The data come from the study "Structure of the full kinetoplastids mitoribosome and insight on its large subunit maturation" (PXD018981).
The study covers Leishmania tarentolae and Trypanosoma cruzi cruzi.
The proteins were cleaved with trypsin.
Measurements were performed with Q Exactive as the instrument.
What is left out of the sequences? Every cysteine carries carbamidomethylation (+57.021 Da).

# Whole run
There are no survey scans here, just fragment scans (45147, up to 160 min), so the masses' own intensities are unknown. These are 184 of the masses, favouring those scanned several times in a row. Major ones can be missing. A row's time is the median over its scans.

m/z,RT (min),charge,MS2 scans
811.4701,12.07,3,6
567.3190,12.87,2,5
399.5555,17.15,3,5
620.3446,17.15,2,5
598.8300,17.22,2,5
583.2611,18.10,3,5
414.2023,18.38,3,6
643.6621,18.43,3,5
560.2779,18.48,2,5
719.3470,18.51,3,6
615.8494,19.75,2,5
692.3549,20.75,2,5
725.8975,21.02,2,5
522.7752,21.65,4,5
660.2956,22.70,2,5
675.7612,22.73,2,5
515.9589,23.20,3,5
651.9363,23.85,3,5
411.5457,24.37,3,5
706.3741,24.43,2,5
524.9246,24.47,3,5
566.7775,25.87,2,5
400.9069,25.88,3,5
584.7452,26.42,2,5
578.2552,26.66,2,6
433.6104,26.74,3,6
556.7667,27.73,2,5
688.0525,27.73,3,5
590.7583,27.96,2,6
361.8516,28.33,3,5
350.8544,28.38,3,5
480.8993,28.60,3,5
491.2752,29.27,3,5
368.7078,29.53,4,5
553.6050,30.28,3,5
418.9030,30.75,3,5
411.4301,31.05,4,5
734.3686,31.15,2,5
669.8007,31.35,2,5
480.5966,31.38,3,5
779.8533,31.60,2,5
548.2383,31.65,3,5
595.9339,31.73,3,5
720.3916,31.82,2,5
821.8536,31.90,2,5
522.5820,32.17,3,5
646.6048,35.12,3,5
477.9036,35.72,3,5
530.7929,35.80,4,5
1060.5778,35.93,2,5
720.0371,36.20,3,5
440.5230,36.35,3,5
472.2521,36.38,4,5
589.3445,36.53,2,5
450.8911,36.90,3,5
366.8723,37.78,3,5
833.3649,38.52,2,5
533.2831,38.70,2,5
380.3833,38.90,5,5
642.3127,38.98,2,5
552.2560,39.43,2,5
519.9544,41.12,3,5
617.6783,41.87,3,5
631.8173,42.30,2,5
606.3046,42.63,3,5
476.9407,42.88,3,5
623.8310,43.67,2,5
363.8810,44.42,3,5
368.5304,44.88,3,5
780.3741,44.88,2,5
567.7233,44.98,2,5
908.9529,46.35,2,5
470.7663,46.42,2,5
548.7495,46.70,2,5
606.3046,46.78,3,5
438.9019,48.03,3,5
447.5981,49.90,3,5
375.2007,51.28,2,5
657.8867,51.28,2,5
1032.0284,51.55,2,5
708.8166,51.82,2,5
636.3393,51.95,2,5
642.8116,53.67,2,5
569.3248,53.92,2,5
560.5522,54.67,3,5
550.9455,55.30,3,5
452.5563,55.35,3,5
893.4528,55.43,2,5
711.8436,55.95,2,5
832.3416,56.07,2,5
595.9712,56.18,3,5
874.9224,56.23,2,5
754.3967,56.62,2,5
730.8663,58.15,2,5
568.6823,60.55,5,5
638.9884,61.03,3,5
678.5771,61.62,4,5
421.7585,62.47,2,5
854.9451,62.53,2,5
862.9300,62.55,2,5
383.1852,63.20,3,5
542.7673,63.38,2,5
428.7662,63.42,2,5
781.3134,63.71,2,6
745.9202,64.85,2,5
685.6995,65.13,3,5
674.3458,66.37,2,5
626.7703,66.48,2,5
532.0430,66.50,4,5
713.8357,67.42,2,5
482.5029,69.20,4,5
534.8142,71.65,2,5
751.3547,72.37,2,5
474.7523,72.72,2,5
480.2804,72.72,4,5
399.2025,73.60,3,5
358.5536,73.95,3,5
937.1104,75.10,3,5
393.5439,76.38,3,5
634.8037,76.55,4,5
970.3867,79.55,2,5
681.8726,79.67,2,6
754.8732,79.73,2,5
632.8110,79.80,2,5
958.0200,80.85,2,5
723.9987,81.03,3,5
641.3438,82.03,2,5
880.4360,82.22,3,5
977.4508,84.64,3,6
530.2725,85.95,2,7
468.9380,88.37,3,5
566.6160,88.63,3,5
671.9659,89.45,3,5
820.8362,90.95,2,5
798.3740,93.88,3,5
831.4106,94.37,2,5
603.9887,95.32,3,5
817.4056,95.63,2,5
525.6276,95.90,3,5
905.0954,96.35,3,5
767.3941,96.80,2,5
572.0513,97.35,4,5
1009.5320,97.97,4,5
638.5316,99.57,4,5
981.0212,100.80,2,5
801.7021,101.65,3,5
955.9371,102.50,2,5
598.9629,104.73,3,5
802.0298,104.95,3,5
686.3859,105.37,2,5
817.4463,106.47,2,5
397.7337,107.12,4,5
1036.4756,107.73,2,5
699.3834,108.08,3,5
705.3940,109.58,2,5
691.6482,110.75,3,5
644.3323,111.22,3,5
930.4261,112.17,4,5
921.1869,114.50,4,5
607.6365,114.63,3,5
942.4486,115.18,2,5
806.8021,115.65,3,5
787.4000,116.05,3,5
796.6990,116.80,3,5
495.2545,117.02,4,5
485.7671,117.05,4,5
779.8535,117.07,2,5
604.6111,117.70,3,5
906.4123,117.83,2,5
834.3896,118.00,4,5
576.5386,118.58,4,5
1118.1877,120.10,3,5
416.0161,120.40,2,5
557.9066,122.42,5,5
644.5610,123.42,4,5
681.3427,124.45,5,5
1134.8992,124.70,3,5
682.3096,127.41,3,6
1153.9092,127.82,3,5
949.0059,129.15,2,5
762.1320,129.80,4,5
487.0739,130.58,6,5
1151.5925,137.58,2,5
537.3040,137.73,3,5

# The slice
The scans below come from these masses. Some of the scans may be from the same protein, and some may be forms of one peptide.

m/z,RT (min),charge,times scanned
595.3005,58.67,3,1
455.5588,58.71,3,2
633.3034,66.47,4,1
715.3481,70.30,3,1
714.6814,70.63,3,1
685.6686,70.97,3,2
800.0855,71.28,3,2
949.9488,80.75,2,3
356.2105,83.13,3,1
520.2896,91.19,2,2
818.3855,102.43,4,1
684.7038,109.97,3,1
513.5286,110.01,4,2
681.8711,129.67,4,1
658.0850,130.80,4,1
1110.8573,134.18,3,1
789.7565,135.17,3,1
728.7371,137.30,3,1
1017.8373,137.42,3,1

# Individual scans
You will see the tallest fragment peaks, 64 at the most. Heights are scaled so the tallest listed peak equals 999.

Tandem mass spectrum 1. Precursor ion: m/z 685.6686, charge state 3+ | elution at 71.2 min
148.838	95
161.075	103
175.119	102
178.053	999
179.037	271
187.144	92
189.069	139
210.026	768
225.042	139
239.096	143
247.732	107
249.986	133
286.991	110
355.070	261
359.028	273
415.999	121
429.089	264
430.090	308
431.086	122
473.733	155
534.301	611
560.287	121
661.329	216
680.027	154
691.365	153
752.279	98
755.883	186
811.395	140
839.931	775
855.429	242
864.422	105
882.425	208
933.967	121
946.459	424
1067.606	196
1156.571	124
First choice: GMSTPAEAQDPSLTSPPGRR
Confidence: probable, 90%
Source protein: RNA helicase (ECC02_002553, A0A7J6YC76, Trypanosoma cruzi)
Fragment annotation: 161.08 = a2, 175.12 = y1, 189.07 = b2, 534.30 = y10^2+, 691.37 = y13^2+, 755.88 = y14^2+, 839.93 = y16^2+, 933.97 = y18^2+, 1067.61 = y10

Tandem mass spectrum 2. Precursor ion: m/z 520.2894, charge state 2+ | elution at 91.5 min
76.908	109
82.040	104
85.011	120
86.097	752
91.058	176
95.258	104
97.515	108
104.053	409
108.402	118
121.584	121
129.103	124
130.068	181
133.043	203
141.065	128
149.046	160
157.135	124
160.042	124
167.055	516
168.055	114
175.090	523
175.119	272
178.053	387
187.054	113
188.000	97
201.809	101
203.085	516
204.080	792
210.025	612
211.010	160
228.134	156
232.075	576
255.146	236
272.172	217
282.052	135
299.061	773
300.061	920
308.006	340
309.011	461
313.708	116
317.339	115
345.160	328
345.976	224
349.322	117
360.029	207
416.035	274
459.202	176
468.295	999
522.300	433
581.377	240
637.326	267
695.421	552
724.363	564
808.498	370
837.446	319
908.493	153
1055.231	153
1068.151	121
First choice: CALNLPVPR
Confidence: secure, 99%
Source protein: RNA helicase (ECC02_002553, A0A7J6YC76, Trypanosoma cruzi)
Fragment annotation: 86.10 = immonium L/I, 133.04 = a1, 175.12 = y1, 204.08 = a2, 232.08 = b2, 255.15 = y2-NH3, 272.17 = y2, 345.16 = b3, 459.20 = b4, 468.30 = y4, 581.38 = y5, 695.42 = y6, 808.50 = y7

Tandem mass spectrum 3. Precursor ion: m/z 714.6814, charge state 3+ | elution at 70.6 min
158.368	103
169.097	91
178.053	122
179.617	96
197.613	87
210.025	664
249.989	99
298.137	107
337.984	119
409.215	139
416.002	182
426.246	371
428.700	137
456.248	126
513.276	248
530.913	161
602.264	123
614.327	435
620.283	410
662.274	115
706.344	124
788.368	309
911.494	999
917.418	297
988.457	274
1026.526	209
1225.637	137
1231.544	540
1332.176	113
First choice: SRGMSTPAEAQDPSLTSPPGR
Confidence: probable, 90%
Source protein: RNA helicase (ECC02_002553, A0A7J6YC76, Trypanosoma cruzi)
Fragment annotation: 169.10 = PA internal, 409.22 = y4-NH3, 426.25 = y4, 456.25 = y9^2+, 513.28 = y5, 602.26 = b6-H2O, 614.33 = y6, 620.28 = b6, 788.37 = b8, 911.49 = y9, 917.42 = b9, 988.46 = b10, 1026.53 = y10, 1225.64 = y12, 1231.54 = b12

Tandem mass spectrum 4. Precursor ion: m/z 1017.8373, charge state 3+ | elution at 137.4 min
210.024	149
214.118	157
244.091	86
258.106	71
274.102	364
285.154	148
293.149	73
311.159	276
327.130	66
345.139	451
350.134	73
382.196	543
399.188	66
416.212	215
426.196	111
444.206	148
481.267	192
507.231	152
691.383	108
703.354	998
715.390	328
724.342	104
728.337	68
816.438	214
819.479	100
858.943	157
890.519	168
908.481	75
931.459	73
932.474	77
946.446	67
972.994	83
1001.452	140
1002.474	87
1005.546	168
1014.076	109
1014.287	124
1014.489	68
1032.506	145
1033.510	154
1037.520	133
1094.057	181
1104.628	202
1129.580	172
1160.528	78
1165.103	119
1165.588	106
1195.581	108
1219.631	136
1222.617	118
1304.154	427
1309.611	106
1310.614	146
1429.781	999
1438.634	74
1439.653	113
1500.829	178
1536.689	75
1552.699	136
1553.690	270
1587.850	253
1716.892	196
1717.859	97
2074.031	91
First choice: TGDAVYDAALEEVESAPIDVDAKQFLQR via the M+1 peak
Confidence: secure, 99%
Source protein: RNA helicase (ECC02_002553, A0A7J6YC76, Trypanosoma cruzi)
Fragment annotation: 244.09 = GDA internal, 258.11 = DAA internal, 274.10 = b3, 327.13 = b4-H2O, 345.14 = b4, 350.13 = YDA internal, 416.21 = a5, 426.20 = b5-H2O, 444.21 = b5, 691.38 = y5, 715.39 = y12^2+, 819.48 = y6, 858.94 = y15^2+, 890.52 = y7, 908.48 = y16^2+, 972.99 = y17^2+, 1005.55 = y8, 1037.52 = y18^2+, 1094.06 = y19^2+, 1104.63 = y9, 1129.58 = y20^2+, 1165.10 = y21^2+, 1219.63 = y10, 1222.62 = y22^2+, 1304.15 = y23^2+, 1309.61 = b25-NH3^2+, 1429.78 = y12, 1500.83 = y13, 1587.85 = y14, 1716.89 = y15, 2074.03 = y18

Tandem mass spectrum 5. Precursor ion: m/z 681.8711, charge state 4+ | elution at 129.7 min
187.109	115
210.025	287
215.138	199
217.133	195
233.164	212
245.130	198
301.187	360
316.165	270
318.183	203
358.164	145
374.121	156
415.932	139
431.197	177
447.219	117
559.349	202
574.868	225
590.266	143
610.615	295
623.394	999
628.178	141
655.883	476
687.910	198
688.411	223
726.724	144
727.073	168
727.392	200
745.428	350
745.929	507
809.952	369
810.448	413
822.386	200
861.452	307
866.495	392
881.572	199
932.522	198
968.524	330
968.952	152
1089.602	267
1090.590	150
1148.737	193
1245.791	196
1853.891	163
First choice: VAFIDPFAMLEDEPPAVKRPAKPGK via the M+1 peak
Confidence: probable, 90%
Source protein: RNA helicase (ECC02_002553, A0A7J6YC76, Trypanosoma cruzi)
Fragment annotation: 187.11 = y2-NH3, 217.13 = PF-CO internal, 245.13 = PF internal, 301.19 = y3, 316.17 = PFA internal, 318.18 = b3, 358.16 = LED internal, 374.12 = EDE internal, 415.93 = y12^3+, 431.20 = DPFA internal, 574.87 = y11^2+, 623.39 = y12^2+, 687.91 = y13^2+, 688.41 = y13^2+ isotope, 726.72 = y20^3+, 745.43 = y14^2+, 745.93 = y14^2+ isotope, 809.95 = y15^2+, 810.45 = y15^2+ isotope, 861.45 = b8, 866.50 = y16^2+, 881.57 = y8, 1089.60 = y20^2+, 1148.74 = y11, 1245.79 = y12

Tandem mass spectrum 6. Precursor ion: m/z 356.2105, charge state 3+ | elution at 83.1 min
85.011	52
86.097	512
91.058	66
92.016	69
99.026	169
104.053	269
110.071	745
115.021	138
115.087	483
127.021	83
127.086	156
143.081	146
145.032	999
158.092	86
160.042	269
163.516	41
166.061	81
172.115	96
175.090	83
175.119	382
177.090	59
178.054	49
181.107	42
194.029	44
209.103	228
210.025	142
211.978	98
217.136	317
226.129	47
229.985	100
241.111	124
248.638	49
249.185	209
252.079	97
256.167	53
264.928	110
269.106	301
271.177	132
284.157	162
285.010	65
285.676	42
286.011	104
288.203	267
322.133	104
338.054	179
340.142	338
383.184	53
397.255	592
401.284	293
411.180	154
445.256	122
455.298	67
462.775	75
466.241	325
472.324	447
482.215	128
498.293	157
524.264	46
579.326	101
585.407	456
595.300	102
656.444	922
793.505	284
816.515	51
First choice: AAMHALALLR
Confidence: probable, 90%
Close rivals: AAMHALAILR (outside chance, 5%)
The sequence fits with Ile and with Leu.
Source protein: RNA helicase (ECC02_002553, A0A7J6YC76, Trypanosoma cruzi)
Fragment annotation under the best match: 86.10 = immonium L/I, 104.05 = immonium M, 110.07 = immonium H, 115.09 = a2, 143.08 = b2, 158.09 = y1-NH3, 175.12 = y1, 181.11 = HA-CO internal, 209.10 = HA internal, 241.11 = MH-CO internal, 256.17 = ALA internal, 269.11 = MH internal, 271.18 = y2-NH3, 288.20 = y2, 340.14 = AMH internal, 383.18 = a4, 397.26 = y7^2+, 401.28 = y3, 411.18 = b4, 455.30 = y4-NH3, 462.78 = y8^2+, 472.32 = y4, 482.22 = b5, 498.29 = y9^2+, 585.41 = y5, 595.30 = b6, 656.44 = y6, 793.51 = y7

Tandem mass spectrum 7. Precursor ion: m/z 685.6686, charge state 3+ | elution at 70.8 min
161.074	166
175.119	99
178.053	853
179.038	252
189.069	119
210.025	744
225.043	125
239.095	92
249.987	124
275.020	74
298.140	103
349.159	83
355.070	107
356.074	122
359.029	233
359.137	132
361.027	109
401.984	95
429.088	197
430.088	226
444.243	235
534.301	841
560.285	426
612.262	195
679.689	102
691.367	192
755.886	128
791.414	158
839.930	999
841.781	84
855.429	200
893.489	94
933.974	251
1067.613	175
Same precursor as scan 1 and at about the same time. Recurring here: scan 1's b2, y1, y10, y10^2+, y13^2+, y14^2+, y16^2+ and y18^2+.
First choice: GMSTPAEAQDPSLTSPPGRR
Confidence: probable, 90%
Source protein: RNA helicase (ECC02_002553, A0A7J6YC76, Trypanosoma cruzi)
Fragment annotation: 161.07 = a2, 175.12 = y1, 189.07 = b2, 298.14 = PAE internal, 359.14 = b4-H2O, 534.30 = y10^2+, 612.26 = PAEAQD internal, 691.37 = y13^2+, 755.89 = y14^2+, 791.41 = y15^2+, 839.93 = y16^2+, 933.97 = y18^2+, 1067.61 = y10

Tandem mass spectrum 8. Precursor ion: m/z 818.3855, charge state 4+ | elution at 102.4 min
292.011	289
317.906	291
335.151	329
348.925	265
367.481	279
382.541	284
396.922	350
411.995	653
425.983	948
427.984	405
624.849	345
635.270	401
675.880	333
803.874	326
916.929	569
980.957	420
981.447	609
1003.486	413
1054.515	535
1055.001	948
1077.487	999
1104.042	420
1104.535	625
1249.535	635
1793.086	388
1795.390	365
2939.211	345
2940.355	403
First choice: FSQGAVTGSNDVFQVQEVKGN(+0.98)GGSQLYHCR
Confidence: probable, 85%
Close rivals: anything else (outside chance, 15%)
Source protein: RNA helicase (ECC02_002553, A0A7J6YC76, Trypanosoma cruzi)
Fragment annotation: 335.15 = y2, 635.27 = y4, 916.93 = y16^2+, 980.96 = y17^2+, 1054.52 = y18^2+, 1077.49 = y9, 1104.04 = y19^2+, 1104.54 = y19^2+ isotope, 1249.54 = y11

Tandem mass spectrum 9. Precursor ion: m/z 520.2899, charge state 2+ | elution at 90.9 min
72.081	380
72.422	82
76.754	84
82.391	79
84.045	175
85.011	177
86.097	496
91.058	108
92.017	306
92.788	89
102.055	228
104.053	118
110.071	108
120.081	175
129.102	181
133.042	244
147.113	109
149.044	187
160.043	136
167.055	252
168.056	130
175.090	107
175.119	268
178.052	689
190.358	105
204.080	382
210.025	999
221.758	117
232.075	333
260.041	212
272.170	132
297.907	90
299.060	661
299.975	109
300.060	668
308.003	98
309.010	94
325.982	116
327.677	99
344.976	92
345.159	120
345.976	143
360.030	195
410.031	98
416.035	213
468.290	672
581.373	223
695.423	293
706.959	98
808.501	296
Same precursor as scan 2. Recurring here: scan 2's b2, b3, y1, y2, y4, y5, y6 and y7.
First choice: CALNLPVPR
Confidence: secure, 99%
Source protein: RNA helicase (ECC02_002553, A0A7J6YC76, Trypanosoma cruzi)
Fragment annotation: 72.08 = immonium V, 86.10 = immonium L/I, 133.04 = a1, 175.12 = y1, 204.08 = a2, 232.08 = b2, 272.17 = y2, 345.16 = b3, 468.29 = y4, 581.37 = y5, 695.42 = y6, 808.50 = y7

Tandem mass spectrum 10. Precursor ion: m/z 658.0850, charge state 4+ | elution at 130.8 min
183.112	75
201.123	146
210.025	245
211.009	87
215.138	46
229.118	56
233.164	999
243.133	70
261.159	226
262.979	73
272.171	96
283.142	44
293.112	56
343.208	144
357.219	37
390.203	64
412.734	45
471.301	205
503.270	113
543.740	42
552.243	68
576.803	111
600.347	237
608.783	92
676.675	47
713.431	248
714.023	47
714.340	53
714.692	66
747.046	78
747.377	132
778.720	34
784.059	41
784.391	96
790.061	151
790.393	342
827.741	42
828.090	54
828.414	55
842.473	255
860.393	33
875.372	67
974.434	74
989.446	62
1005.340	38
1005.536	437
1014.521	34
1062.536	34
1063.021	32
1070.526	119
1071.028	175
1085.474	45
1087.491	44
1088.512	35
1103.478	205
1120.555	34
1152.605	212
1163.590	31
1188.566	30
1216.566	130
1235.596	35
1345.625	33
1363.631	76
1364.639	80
First choice: FIEVNTMREENIFYELEKAPR via the M+1 peak
Confidence: secure, 99%
Source protein: RNA helicase (ECC02_002553, A0A7J6YC76, Trypanosoma cruzi)
Fragment annotation: 201.12 = EV-CO internal, 215.14 = IE-CO internal, 229.12 = EV internal, 233.16 = a2, 243.13 = IE internal, 261.16 = b2, 272.17 = y2, 293.11 = YE internal, 343.21 = y3, 357.22 = y6^2+, 390.20 = b3, 412.73 = y7-H2O^2+, 471.30 = y4, 503.27 = y8^2+, 576.80 = y9^2+, 600.35 = y5, 713.43 = y6, 714.02 = y17^3+, 747.05 = y18^3+, 747.38 = y18^3+ isotope, 790.06 = y19^3+, 790.39 = y19^3+ isotope, 827.74 = y20^3+, 842.47 = y7, 1005.54 = y8, 1070.53 = y17^2+, 1071.03 = y17^2+ isotope, 1120.56 = b9, 1152.61 = y9, 1345.63 = b11-H2O, 1363.63 = b11, 1364.64 = b11 isotope

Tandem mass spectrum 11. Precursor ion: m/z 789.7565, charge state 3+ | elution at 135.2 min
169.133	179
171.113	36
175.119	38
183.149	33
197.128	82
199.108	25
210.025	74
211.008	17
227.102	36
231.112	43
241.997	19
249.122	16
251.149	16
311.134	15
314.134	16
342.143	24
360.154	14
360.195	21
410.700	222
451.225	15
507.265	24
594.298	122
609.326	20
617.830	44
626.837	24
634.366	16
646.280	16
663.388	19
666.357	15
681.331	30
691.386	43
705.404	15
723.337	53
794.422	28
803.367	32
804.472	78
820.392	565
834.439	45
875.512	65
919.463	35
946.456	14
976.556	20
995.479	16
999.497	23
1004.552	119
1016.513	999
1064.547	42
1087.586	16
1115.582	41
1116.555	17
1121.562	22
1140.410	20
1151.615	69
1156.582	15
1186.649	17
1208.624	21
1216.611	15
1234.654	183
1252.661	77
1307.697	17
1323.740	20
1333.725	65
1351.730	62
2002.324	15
First choice: GLGNVLHIAEFTVPVPESFGQR
Confidence: secure, 99%
Source protein: RNA helicase (ECC02_002553, A0A7J6YC76, Trypanosoma cruzi)
Fragment annotation: 169.13 = VP-CO internal, 171.11 = b2, 175.12 = y1, 197.13 = VP internal, 199.11 = PE-CO internal, 227.10 = PE internal, 231.11 = FT-H2O internal, 249.12 = FT internal, 251.15 = LH internal, 314.13 = PES internal, 360.20 = y3, 410.70 = y7^2+, 451.23 = y8-H2O^2+, 507.27 = y4, 594.30 = y5, 617.83 = b12-H2O^2+, 626.84 = b12^2+, 646.28 = PESFGQ internal, 663.39 = a7, 691.39 = b7, 723.34 = y6, 803.37 = y7-NH3, 804.47 = b8, 820.39 = y7, 875.51 = b9, 919.46 = y8, 976.56 = a10, 999.50 = y9-NH3, 1004.55 = b10, 1016.51 = y9, 1115.58 = y10, 1151.62 = b11, 1234.65 = b12-H2O, 1252.66 = b12, 1323.74 = a13, 1333.73 = b13-H2O, 1351.73 = b13

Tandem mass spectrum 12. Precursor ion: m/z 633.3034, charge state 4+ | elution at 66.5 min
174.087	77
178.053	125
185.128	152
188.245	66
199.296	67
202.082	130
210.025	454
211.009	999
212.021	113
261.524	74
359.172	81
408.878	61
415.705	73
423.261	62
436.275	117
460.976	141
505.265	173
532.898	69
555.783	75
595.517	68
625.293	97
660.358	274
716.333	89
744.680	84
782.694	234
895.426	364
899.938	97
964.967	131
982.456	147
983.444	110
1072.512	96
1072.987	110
First choice: AINSSEEGEKTASNKSPEMDYIK via the M+2 peak
Confidence: uncertain, 60%
Close rivals: anything else (uncertain, 40%)
Source protein: RNA helicase (ECC02_002553, A0A7J6YC76, Trypanosoma cruzi), if the peptide is right
Fragment annotation: 185.13 = b2, 423.26 = y3, 555.78 = y9^2+, 895.43 = y7, 982.46 = y8

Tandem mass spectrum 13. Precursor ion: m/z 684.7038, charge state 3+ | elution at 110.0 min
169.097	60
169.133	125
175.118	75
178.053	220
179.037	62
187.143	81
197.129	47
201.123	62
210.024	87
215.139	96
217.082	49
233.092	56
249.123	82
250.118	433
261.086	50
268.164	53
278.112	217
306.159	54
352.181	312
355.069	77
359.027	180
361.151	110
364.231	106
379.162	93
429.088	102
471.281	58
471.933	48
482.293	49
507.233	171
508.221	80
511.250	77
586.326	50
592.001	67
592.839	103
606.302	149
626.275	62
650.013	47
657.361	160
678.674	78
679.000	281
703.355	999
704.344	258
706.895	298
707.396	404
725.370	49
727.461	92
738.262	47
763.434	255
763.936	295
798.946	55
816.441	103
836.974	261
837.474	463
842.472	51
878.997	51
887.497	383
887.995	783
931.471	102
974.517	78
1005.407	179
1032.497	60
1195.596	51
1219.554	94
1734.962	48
First choice: NYTFIVEKDVDLVSRPR via the M+1 peak
Confidence: secure, 99%
Source protein: RNA helicase (ECC02_002553, A0A7J6YC76, Trypanosoma cruzi)
Fragment annotation: 175.12 = y1, 250.12 = a2, 261.09 = b2-NH3, 278.11 = b2, 361.15 = b3-H2O, 364.23 = y6^2+, 379.16 = b3, 471.28 = y8^2+, 508.22 = b4-H2O, 592.00 = y15^3+, 592.84 = y10^2+, 657.36 = y11^2+, 706.90 = y12^2+, 707.40 = y12^2+ isotope, 727.46 = y6, 763.43 = y13^2+, 763.94 = y13^2+ isotope, 836.97 = y14^2+, 837.47 = y14^2+ isotope, 842.47 = y7, 879.00 = y15-NH3^2+, 887.50 = y15^2+, 888.00 = y15^2+ isotope

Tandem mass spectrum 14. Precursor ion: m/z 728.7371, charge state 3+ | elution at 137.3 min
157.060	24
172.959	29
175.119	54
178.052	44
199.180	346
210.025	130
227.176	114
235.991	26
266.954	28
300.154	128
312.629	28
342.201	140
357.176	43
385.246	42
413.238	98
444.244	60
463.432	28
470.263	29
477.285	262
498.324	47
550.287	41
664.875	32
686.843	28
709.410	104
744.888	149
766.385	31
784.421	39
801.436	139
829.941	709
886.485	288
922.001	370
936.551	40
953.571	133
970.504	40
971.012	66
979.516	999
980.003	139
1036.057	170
First choice: IIDALGLCLFDNLPGLQRR
Confidence: secure, 99%
Source protein: RNA helicase (ECC02_002553, A0A7J6YC76, Trypanosoma cruzi)
Fragment annotation: 175.12 = y1, 199.18 = a2, 227.18 = b2, 300.15 = IDA internal, 342.20 = b3, 357.18 = DALG internal, 385.25 = a4, 413.24 = b4, 477.29 = y8^2+, 664.88 = y11^2+, 709.41 = y6-NH3, 744.89 = y12^2+, 801.44 = y13^2+, 829.94 = y14^2+, 886.49 = y15^2+, 922.00 = y16^2+, 953.57 = y8, 970.50 = y17-H2O^2+, 971.01 = y17-NH3^2+, 979.52 = y17^2+, 1036.06 = y18^2+

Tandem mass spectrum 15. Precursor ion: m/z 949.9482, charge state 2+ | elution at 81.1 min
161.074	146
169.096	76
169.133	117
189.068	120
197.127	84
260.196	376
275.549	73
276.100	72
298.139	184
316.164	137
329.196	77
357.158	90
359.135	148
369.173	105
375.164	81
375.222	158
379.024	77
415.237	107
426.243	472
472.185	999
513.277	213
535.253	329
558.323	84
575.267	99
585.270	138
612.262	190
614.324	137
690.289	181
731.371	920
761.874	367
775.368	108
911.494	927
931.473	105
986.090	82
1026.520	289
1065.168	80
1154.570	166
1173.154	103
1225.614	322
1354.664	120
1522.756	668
Relative to scan 1, this peptide measures about 156.10 Da lighter. The peaks in common include scan 1's b2. Moved by the same mass, divided by the ion's charge: that scan's y10 to 911.49 (y9 here), y16^2+ to 761.87 (y15^2+ here).
First choice: GMSTPAEAQDPSLTSPPGR
Confidence: secure, 99%
Source protein: RNA helicase (ECC02_002553, A0A7J6YC76, Trypanosoma cruzi)
Fragment annotation: 161.07 = a2, 169.10 = PA internal, 189.07 = b2, 276.10 = b3, 298.14 = PAE internal, 329.20 = y3, 359.14 = b4-H2O, 369.17 = PAEA internal, 426.24 = y4, 513.28 = y5, 612.26 = PAEAQD internal, 614.32 = y6, 761.87 = y15^2+, 911.49 = y9, 1026.52 = y10, 1154.57 = y11, 1225.61 = y12, 1354.66 = y13, 1522.76 = y15

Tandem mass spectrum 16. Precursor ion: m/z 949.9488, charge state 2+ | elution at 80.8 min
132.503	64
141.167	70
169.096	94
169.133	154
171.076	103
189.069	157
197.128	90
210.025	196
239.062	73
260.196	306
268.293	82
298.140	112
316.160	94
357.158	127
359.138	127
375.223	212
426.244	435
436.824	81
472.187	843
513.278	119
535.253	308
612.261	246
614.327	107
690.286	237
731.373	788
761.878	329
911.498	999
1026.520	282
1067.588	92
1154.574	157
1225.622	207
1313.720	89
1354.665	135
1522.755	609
The same precursor as scan 15 and at about the same time. The peaks in common include that scan's y6, y9, y10, y11, y12, y13, y15 and y15^2+.
First choice: GMSTPAEAQDPSLTSPPGR
Confidence: secure, 99%
Source protein: RNA helicase (ECC02_002553, A0A7J6YC76, Trypanosoma cruzi)
Fragment annotation: 169.10 = PA internal, 189.07 = b2, 298.14 = PAE internal, 359.14 = b4-H2O, 426.24 = y4, 513.28 = y5, 612.26 = PAEAQD internal, 614.33 = y6, 761.88 = y15^2+, 911.50 = y9, 1026.52 = y10, 1154.57 = y11, 1225.62 = y12, 1354.67 = y13, 1522.76 = y15

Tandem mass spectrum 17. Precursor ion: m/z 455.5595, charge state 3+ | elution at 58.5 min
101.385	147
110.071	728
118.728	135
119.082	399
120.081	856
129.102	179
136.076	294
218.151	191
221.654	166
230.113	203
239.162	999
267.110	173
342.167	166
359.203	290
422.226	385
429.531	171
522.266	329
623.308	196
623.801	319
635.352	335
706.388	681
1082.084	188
First choice: TQYEHALYSPR
Confidence: secure, 99%
Source protein: RNA helicase (ECC02_002553, A0A7J6YC76, Trypanosoma cruzi)
Fragment annotation: 110.07 = immonium H, 136.08 = immonium Y, 230.11 = b2, 267.11 = EH internal, 359.20 = y3, 422.23 = y7^2+, 522.27 = y4, 623.31 = y10-H2O^2+, 623.80 = y10-NH3^2+, 635.35 = y5, 706.39 = y6

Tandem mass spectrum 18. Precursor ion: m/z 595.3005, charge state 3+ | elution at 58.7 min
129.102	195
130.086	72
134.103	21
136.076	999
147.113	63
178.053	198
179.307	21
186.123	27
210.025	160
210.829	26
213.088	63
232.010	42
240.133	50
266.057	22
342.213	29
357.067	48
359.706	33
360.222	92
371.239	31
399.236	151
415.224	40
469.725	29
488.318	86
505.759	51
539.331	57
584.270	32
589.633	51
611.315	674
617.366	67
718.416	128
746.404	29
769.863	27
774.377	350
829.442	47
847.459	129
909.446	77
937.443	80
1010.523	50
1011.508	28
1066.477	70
First choice: RIEPDYYETEKNVK
Confidence: secure, 99%
Source protein: RNA helicase (ECC02_002553, A0A7J6YC76, Trypanosoma cruzi)
Fragment annotation: 129.10 = y1-H2O, 130.09 = y1-NH3, 136.08 = immonium Y, 147.11 = y1, 213.09 = PD internal, 240.13 = b4-NH3^2+, 342.21 = y3-H2O, 359.71 = y6^2+, 360.22 = y3, 371.24 = a3, 399.24 = b3, 415.22 = y7-H2O^2+, 488.32 = y4, 505.76 = y8^2+, 584.27 = b9^2+, 589.63 = parent-NH3^3+, 611.32 = b5, 617.37 = y5, 718.42 = y6, 769.86 = b12^2+, 774.38 = b6, 829.44 = y7-H2O, 847.46 = y7, 909.45 = a7, 937.44 = b7, 1010.52 = y8, 1066.48 = b8

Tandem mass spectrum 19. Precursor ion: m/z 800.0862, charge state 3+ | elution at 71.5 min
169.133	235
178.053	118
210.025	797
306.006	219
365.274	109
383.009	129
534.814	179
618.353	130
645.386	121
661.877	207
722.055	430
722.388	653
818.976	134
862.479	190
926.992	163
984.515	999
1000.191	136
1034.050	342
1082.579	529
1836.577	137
First choice: YAPVDESSNISPSTKSPPPLRR
Confidence: probable, 90%
Source protein: RNA helicase (ECC02_002553, A0A7J6YC76, Trypanosoma cruzi)
Fragment annotation: 618.35 = y11^2+, 661.88 = y12^2+, 722.06 = y20^3+, 722.39 = y20^3+ isotope, 818.98 = y15^2+, 862.48 = y16^2+, 926.99 = y17^2+, 984.52 = y18^2+, 1034.05 = y19^2+, 1082.58 = y20^2+

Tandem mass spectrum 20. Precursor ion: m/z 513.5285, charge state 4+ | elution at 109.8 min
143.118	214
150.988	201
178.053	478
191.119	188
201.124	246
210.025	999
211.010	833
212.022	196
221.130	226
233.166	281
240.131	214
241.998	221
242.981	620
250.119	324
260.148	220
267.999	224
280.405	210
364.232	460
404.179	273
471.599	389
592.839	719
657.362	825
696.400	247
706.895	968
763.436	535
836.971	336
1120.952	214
First choice: NYTFIVEKDVDLVSRPR
Confidence: probable, 90%
Source protein: RNA helicase (ECC02_002553, A0A7J6YC76, Trypanosoma cruzi)
Fragment annotation: 250.12 = a2, 364.23 = y6^2+, 471.60 = y12^3+, 592.84 = y10^2+, 657.36 = y11^2+, 706.90 = y12^2+, 763.44 = y13^2+, 836.97 = y14^2+

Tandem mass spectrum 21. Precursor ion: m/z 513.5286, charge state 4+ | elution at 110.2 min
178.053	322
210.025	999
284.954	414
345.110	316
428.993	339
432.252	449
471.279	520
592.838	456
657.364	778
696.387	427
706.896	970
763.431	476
Same precursor as scan 20 and at about the same time. The peaks in common include that scan's y10^2+, y11^2+, y12^2+ and y13^2+.
First choice: NYTFIVEKDVDLVSRPR
Confidence: probable, 90%
Source protein: RNA helicase (ECC02_002553, A0A7J6YC76, Trypanosoma cruzi)
Fragment annotation: 471.28 = y8^2+, 592.84 = y10^2+, 657.36 = y11^2+, 706.90 = y12^2+, 763.43 = y13^2+

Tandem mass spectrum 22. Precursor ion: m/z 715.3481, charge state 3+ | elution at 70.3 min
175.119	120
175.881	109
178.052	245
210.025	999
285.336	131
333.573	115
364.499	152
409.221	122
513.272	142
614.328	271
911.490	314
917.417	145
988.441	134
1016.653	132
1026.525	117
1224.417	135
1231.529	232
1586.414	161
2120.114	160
First choice: SRGMSTPAEAQDPSLTSPPGR via the M+2 peak
Confidence: probable, 90%
Source protein: RNA helicase (ECC02_002553, A0A7J6YC76, Trypanosoma cruzi)
Fragment annotation: 175.12 = y1, 409.22 = y4-NH3, 513.27 = y5, 614.33 = y6, 911.49 = y9, 917.42 = b9, 988.44 = b10, 1026.53 = y10, 1231.53 = b12

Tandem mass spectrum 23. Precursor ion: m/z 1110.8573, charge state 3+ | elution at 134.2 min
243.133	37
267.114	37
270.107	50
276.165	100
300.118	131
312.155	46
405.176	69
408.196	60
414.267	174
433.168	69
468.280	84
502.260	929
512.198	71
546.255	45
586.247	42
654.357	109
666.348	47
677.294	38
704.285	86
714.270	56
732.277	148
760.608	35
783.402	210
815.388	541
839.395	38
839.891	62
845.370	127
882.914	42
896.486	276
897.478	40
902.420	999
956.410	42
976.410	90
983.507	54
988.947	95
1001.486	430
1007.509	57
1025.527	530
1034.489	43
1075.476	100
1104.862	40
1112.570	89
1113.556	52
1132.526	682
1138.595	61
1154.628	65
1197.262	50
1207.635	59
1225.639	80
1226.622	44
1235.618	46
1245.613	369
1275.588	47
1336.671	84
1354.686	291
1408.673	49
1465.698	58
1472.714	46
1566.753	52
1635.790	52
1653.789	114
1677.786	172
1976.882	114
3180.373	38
First choice: ESIPKELWELEPDSPDGYIMVSPTDPETR
Confidence: probable, 90%
Source protein: RNA helicase (ECC02_002553, A0A7J6YC76, Trypanosoma cruzi)
Fragment annotation: 243.13 = EL internal, 270.11 = PDG internal, 276.17 = y2, 300.12 = PDS internal, 312.16 = b3-H2O, 408.20 = y7^2+, 433.17 = PDGY internal, 468.28 = IPKE internal, 502.26 = y4, 512.20 = PDSPD internal, 546.26 = PDGYI internal, 654.36 = PKELW internal, 666.35 = b6-H2O, 677.29 = PDGYIM internal, 783.40 = PKELWE internal, 815.39 = y7, 839.40 = y15^2+, 839.89 = y15^2+ isotope, 882.91 = y16^2+, 902.42 = y8, 983.51 = b8, 988.95 = y18^2+, 1001.49 = y9, 1034.49 = b18-H2O^2+, 1104.86 = parent-H2O^3+, 1112.57 = b9, 1132.53 = y10, 1207.64 = b10-H2O, 1225.64 = b10, 1245.61 = y11, 1336.67 = b11-H2O, 1354.69 = b11, 1408.67 = y12, 1465.70 = y13, 1566.75 = b13, 1635.79 = b14-H2O, 1653.79 = b14, 1677.79 = y15, 1976.88 = y18

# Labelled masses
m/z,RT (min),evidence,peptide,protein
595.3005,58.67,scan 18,RIEPDYYETEKNVK,RNA helicase (A0A7J6YC76)
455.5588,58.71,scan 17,TQYEHALYSPR,RNA helicase (A0A7J6YC76)
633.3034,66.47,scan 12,AINSSEEGEKTASNKSPEMDYIK via the M+2 peak (uncertain),"RNA helicase (A0A7J6YC76), if the peptide is right"
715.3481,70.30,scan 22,SRGMSTPAEAQDPSLTSPPGR via the M+2 peak,RNA helicase (A0A7J6YC76)
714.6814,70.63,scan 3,SRGMSTPAEAQDPSLTSPPGR,RNA helicase (A0A7J6YC76)
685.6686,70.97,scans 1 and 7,GMSTPAEAQDPSLTSPPGRR,RNA helicase (A0A7J6YC76)
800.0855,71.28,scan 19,YAPVDESSNISPSTKSPPPLRR,RNA helicase (A0A7J6YC76)
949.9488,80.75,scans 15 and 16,GMSTPAEAQDPSLTSPPGR,RNA helicase (A0A7J6YC76)
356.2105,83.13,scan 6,AAMHALALLR,RNA helicase (A0A7J6YC76)
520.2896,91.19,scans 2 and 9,CALNLPVPR,RNA helicase (A0A7J6YC76)
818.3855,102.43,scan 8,FSQGAVTGSNDVFQVQEVKGN(+0.98)GGSQLYHCR,RNA helicase (A0A7J6YC76)
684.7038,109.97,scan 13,NYTFIVEKDVDLVSRPR via the M+1 peak,RNA helicase (A0A7J6YC76)
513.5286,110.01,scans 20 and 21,NYTFIVEKDVDLVSRPR,RNA helicase (A0A7J6YC76)
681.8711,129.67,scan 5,VAFIDPFAMLEDEPPAVKRPAKPGK via the M+1 peak,RNA helicase (A0A7J6YC76)
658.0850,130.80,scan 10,FIEVNTMREENIFYELEKAPR via the M+1 peak,RNA helicase (A0A7J6YC76)
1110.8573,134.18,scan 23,ESIPKELWELEPDSPDGYIMVSPTDPETR,RNA helicase (A0A7J6YC76)
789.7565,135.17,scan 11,GLGNVLHIAEFTVPVPESFGQR,RNA helicase (A0A7J6YC76)
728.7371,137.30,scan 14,IIDALGLCLFDNLPGLQRR,RNA helicase (A0A7J6YC76)
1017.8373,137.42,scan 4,TGDAVYDAALEEVESAPIDVDAKQFLQR via the M+1 peak,RNA helicase (A0A7J6YC76)

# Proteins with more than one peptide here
- Scans 1, 2, 3, 4, 5, 6, 7, 8, 9, 10, 11, 13, 14, 15, 16, 17, 18, 19, 20, 21, 22 and 23: 16 peptides of RNA helicase (ECC02_002553, A0A7J6YC76, Trypanosoma cruzi). These scans cover residues 95-124, 505-526, 596-635, 678-686, 742-763, 812-828, 851-872, 895-913, 976-1024, 1078-1101 and 1108-1132 of its 2180 residues. Scan 12 may belong here too.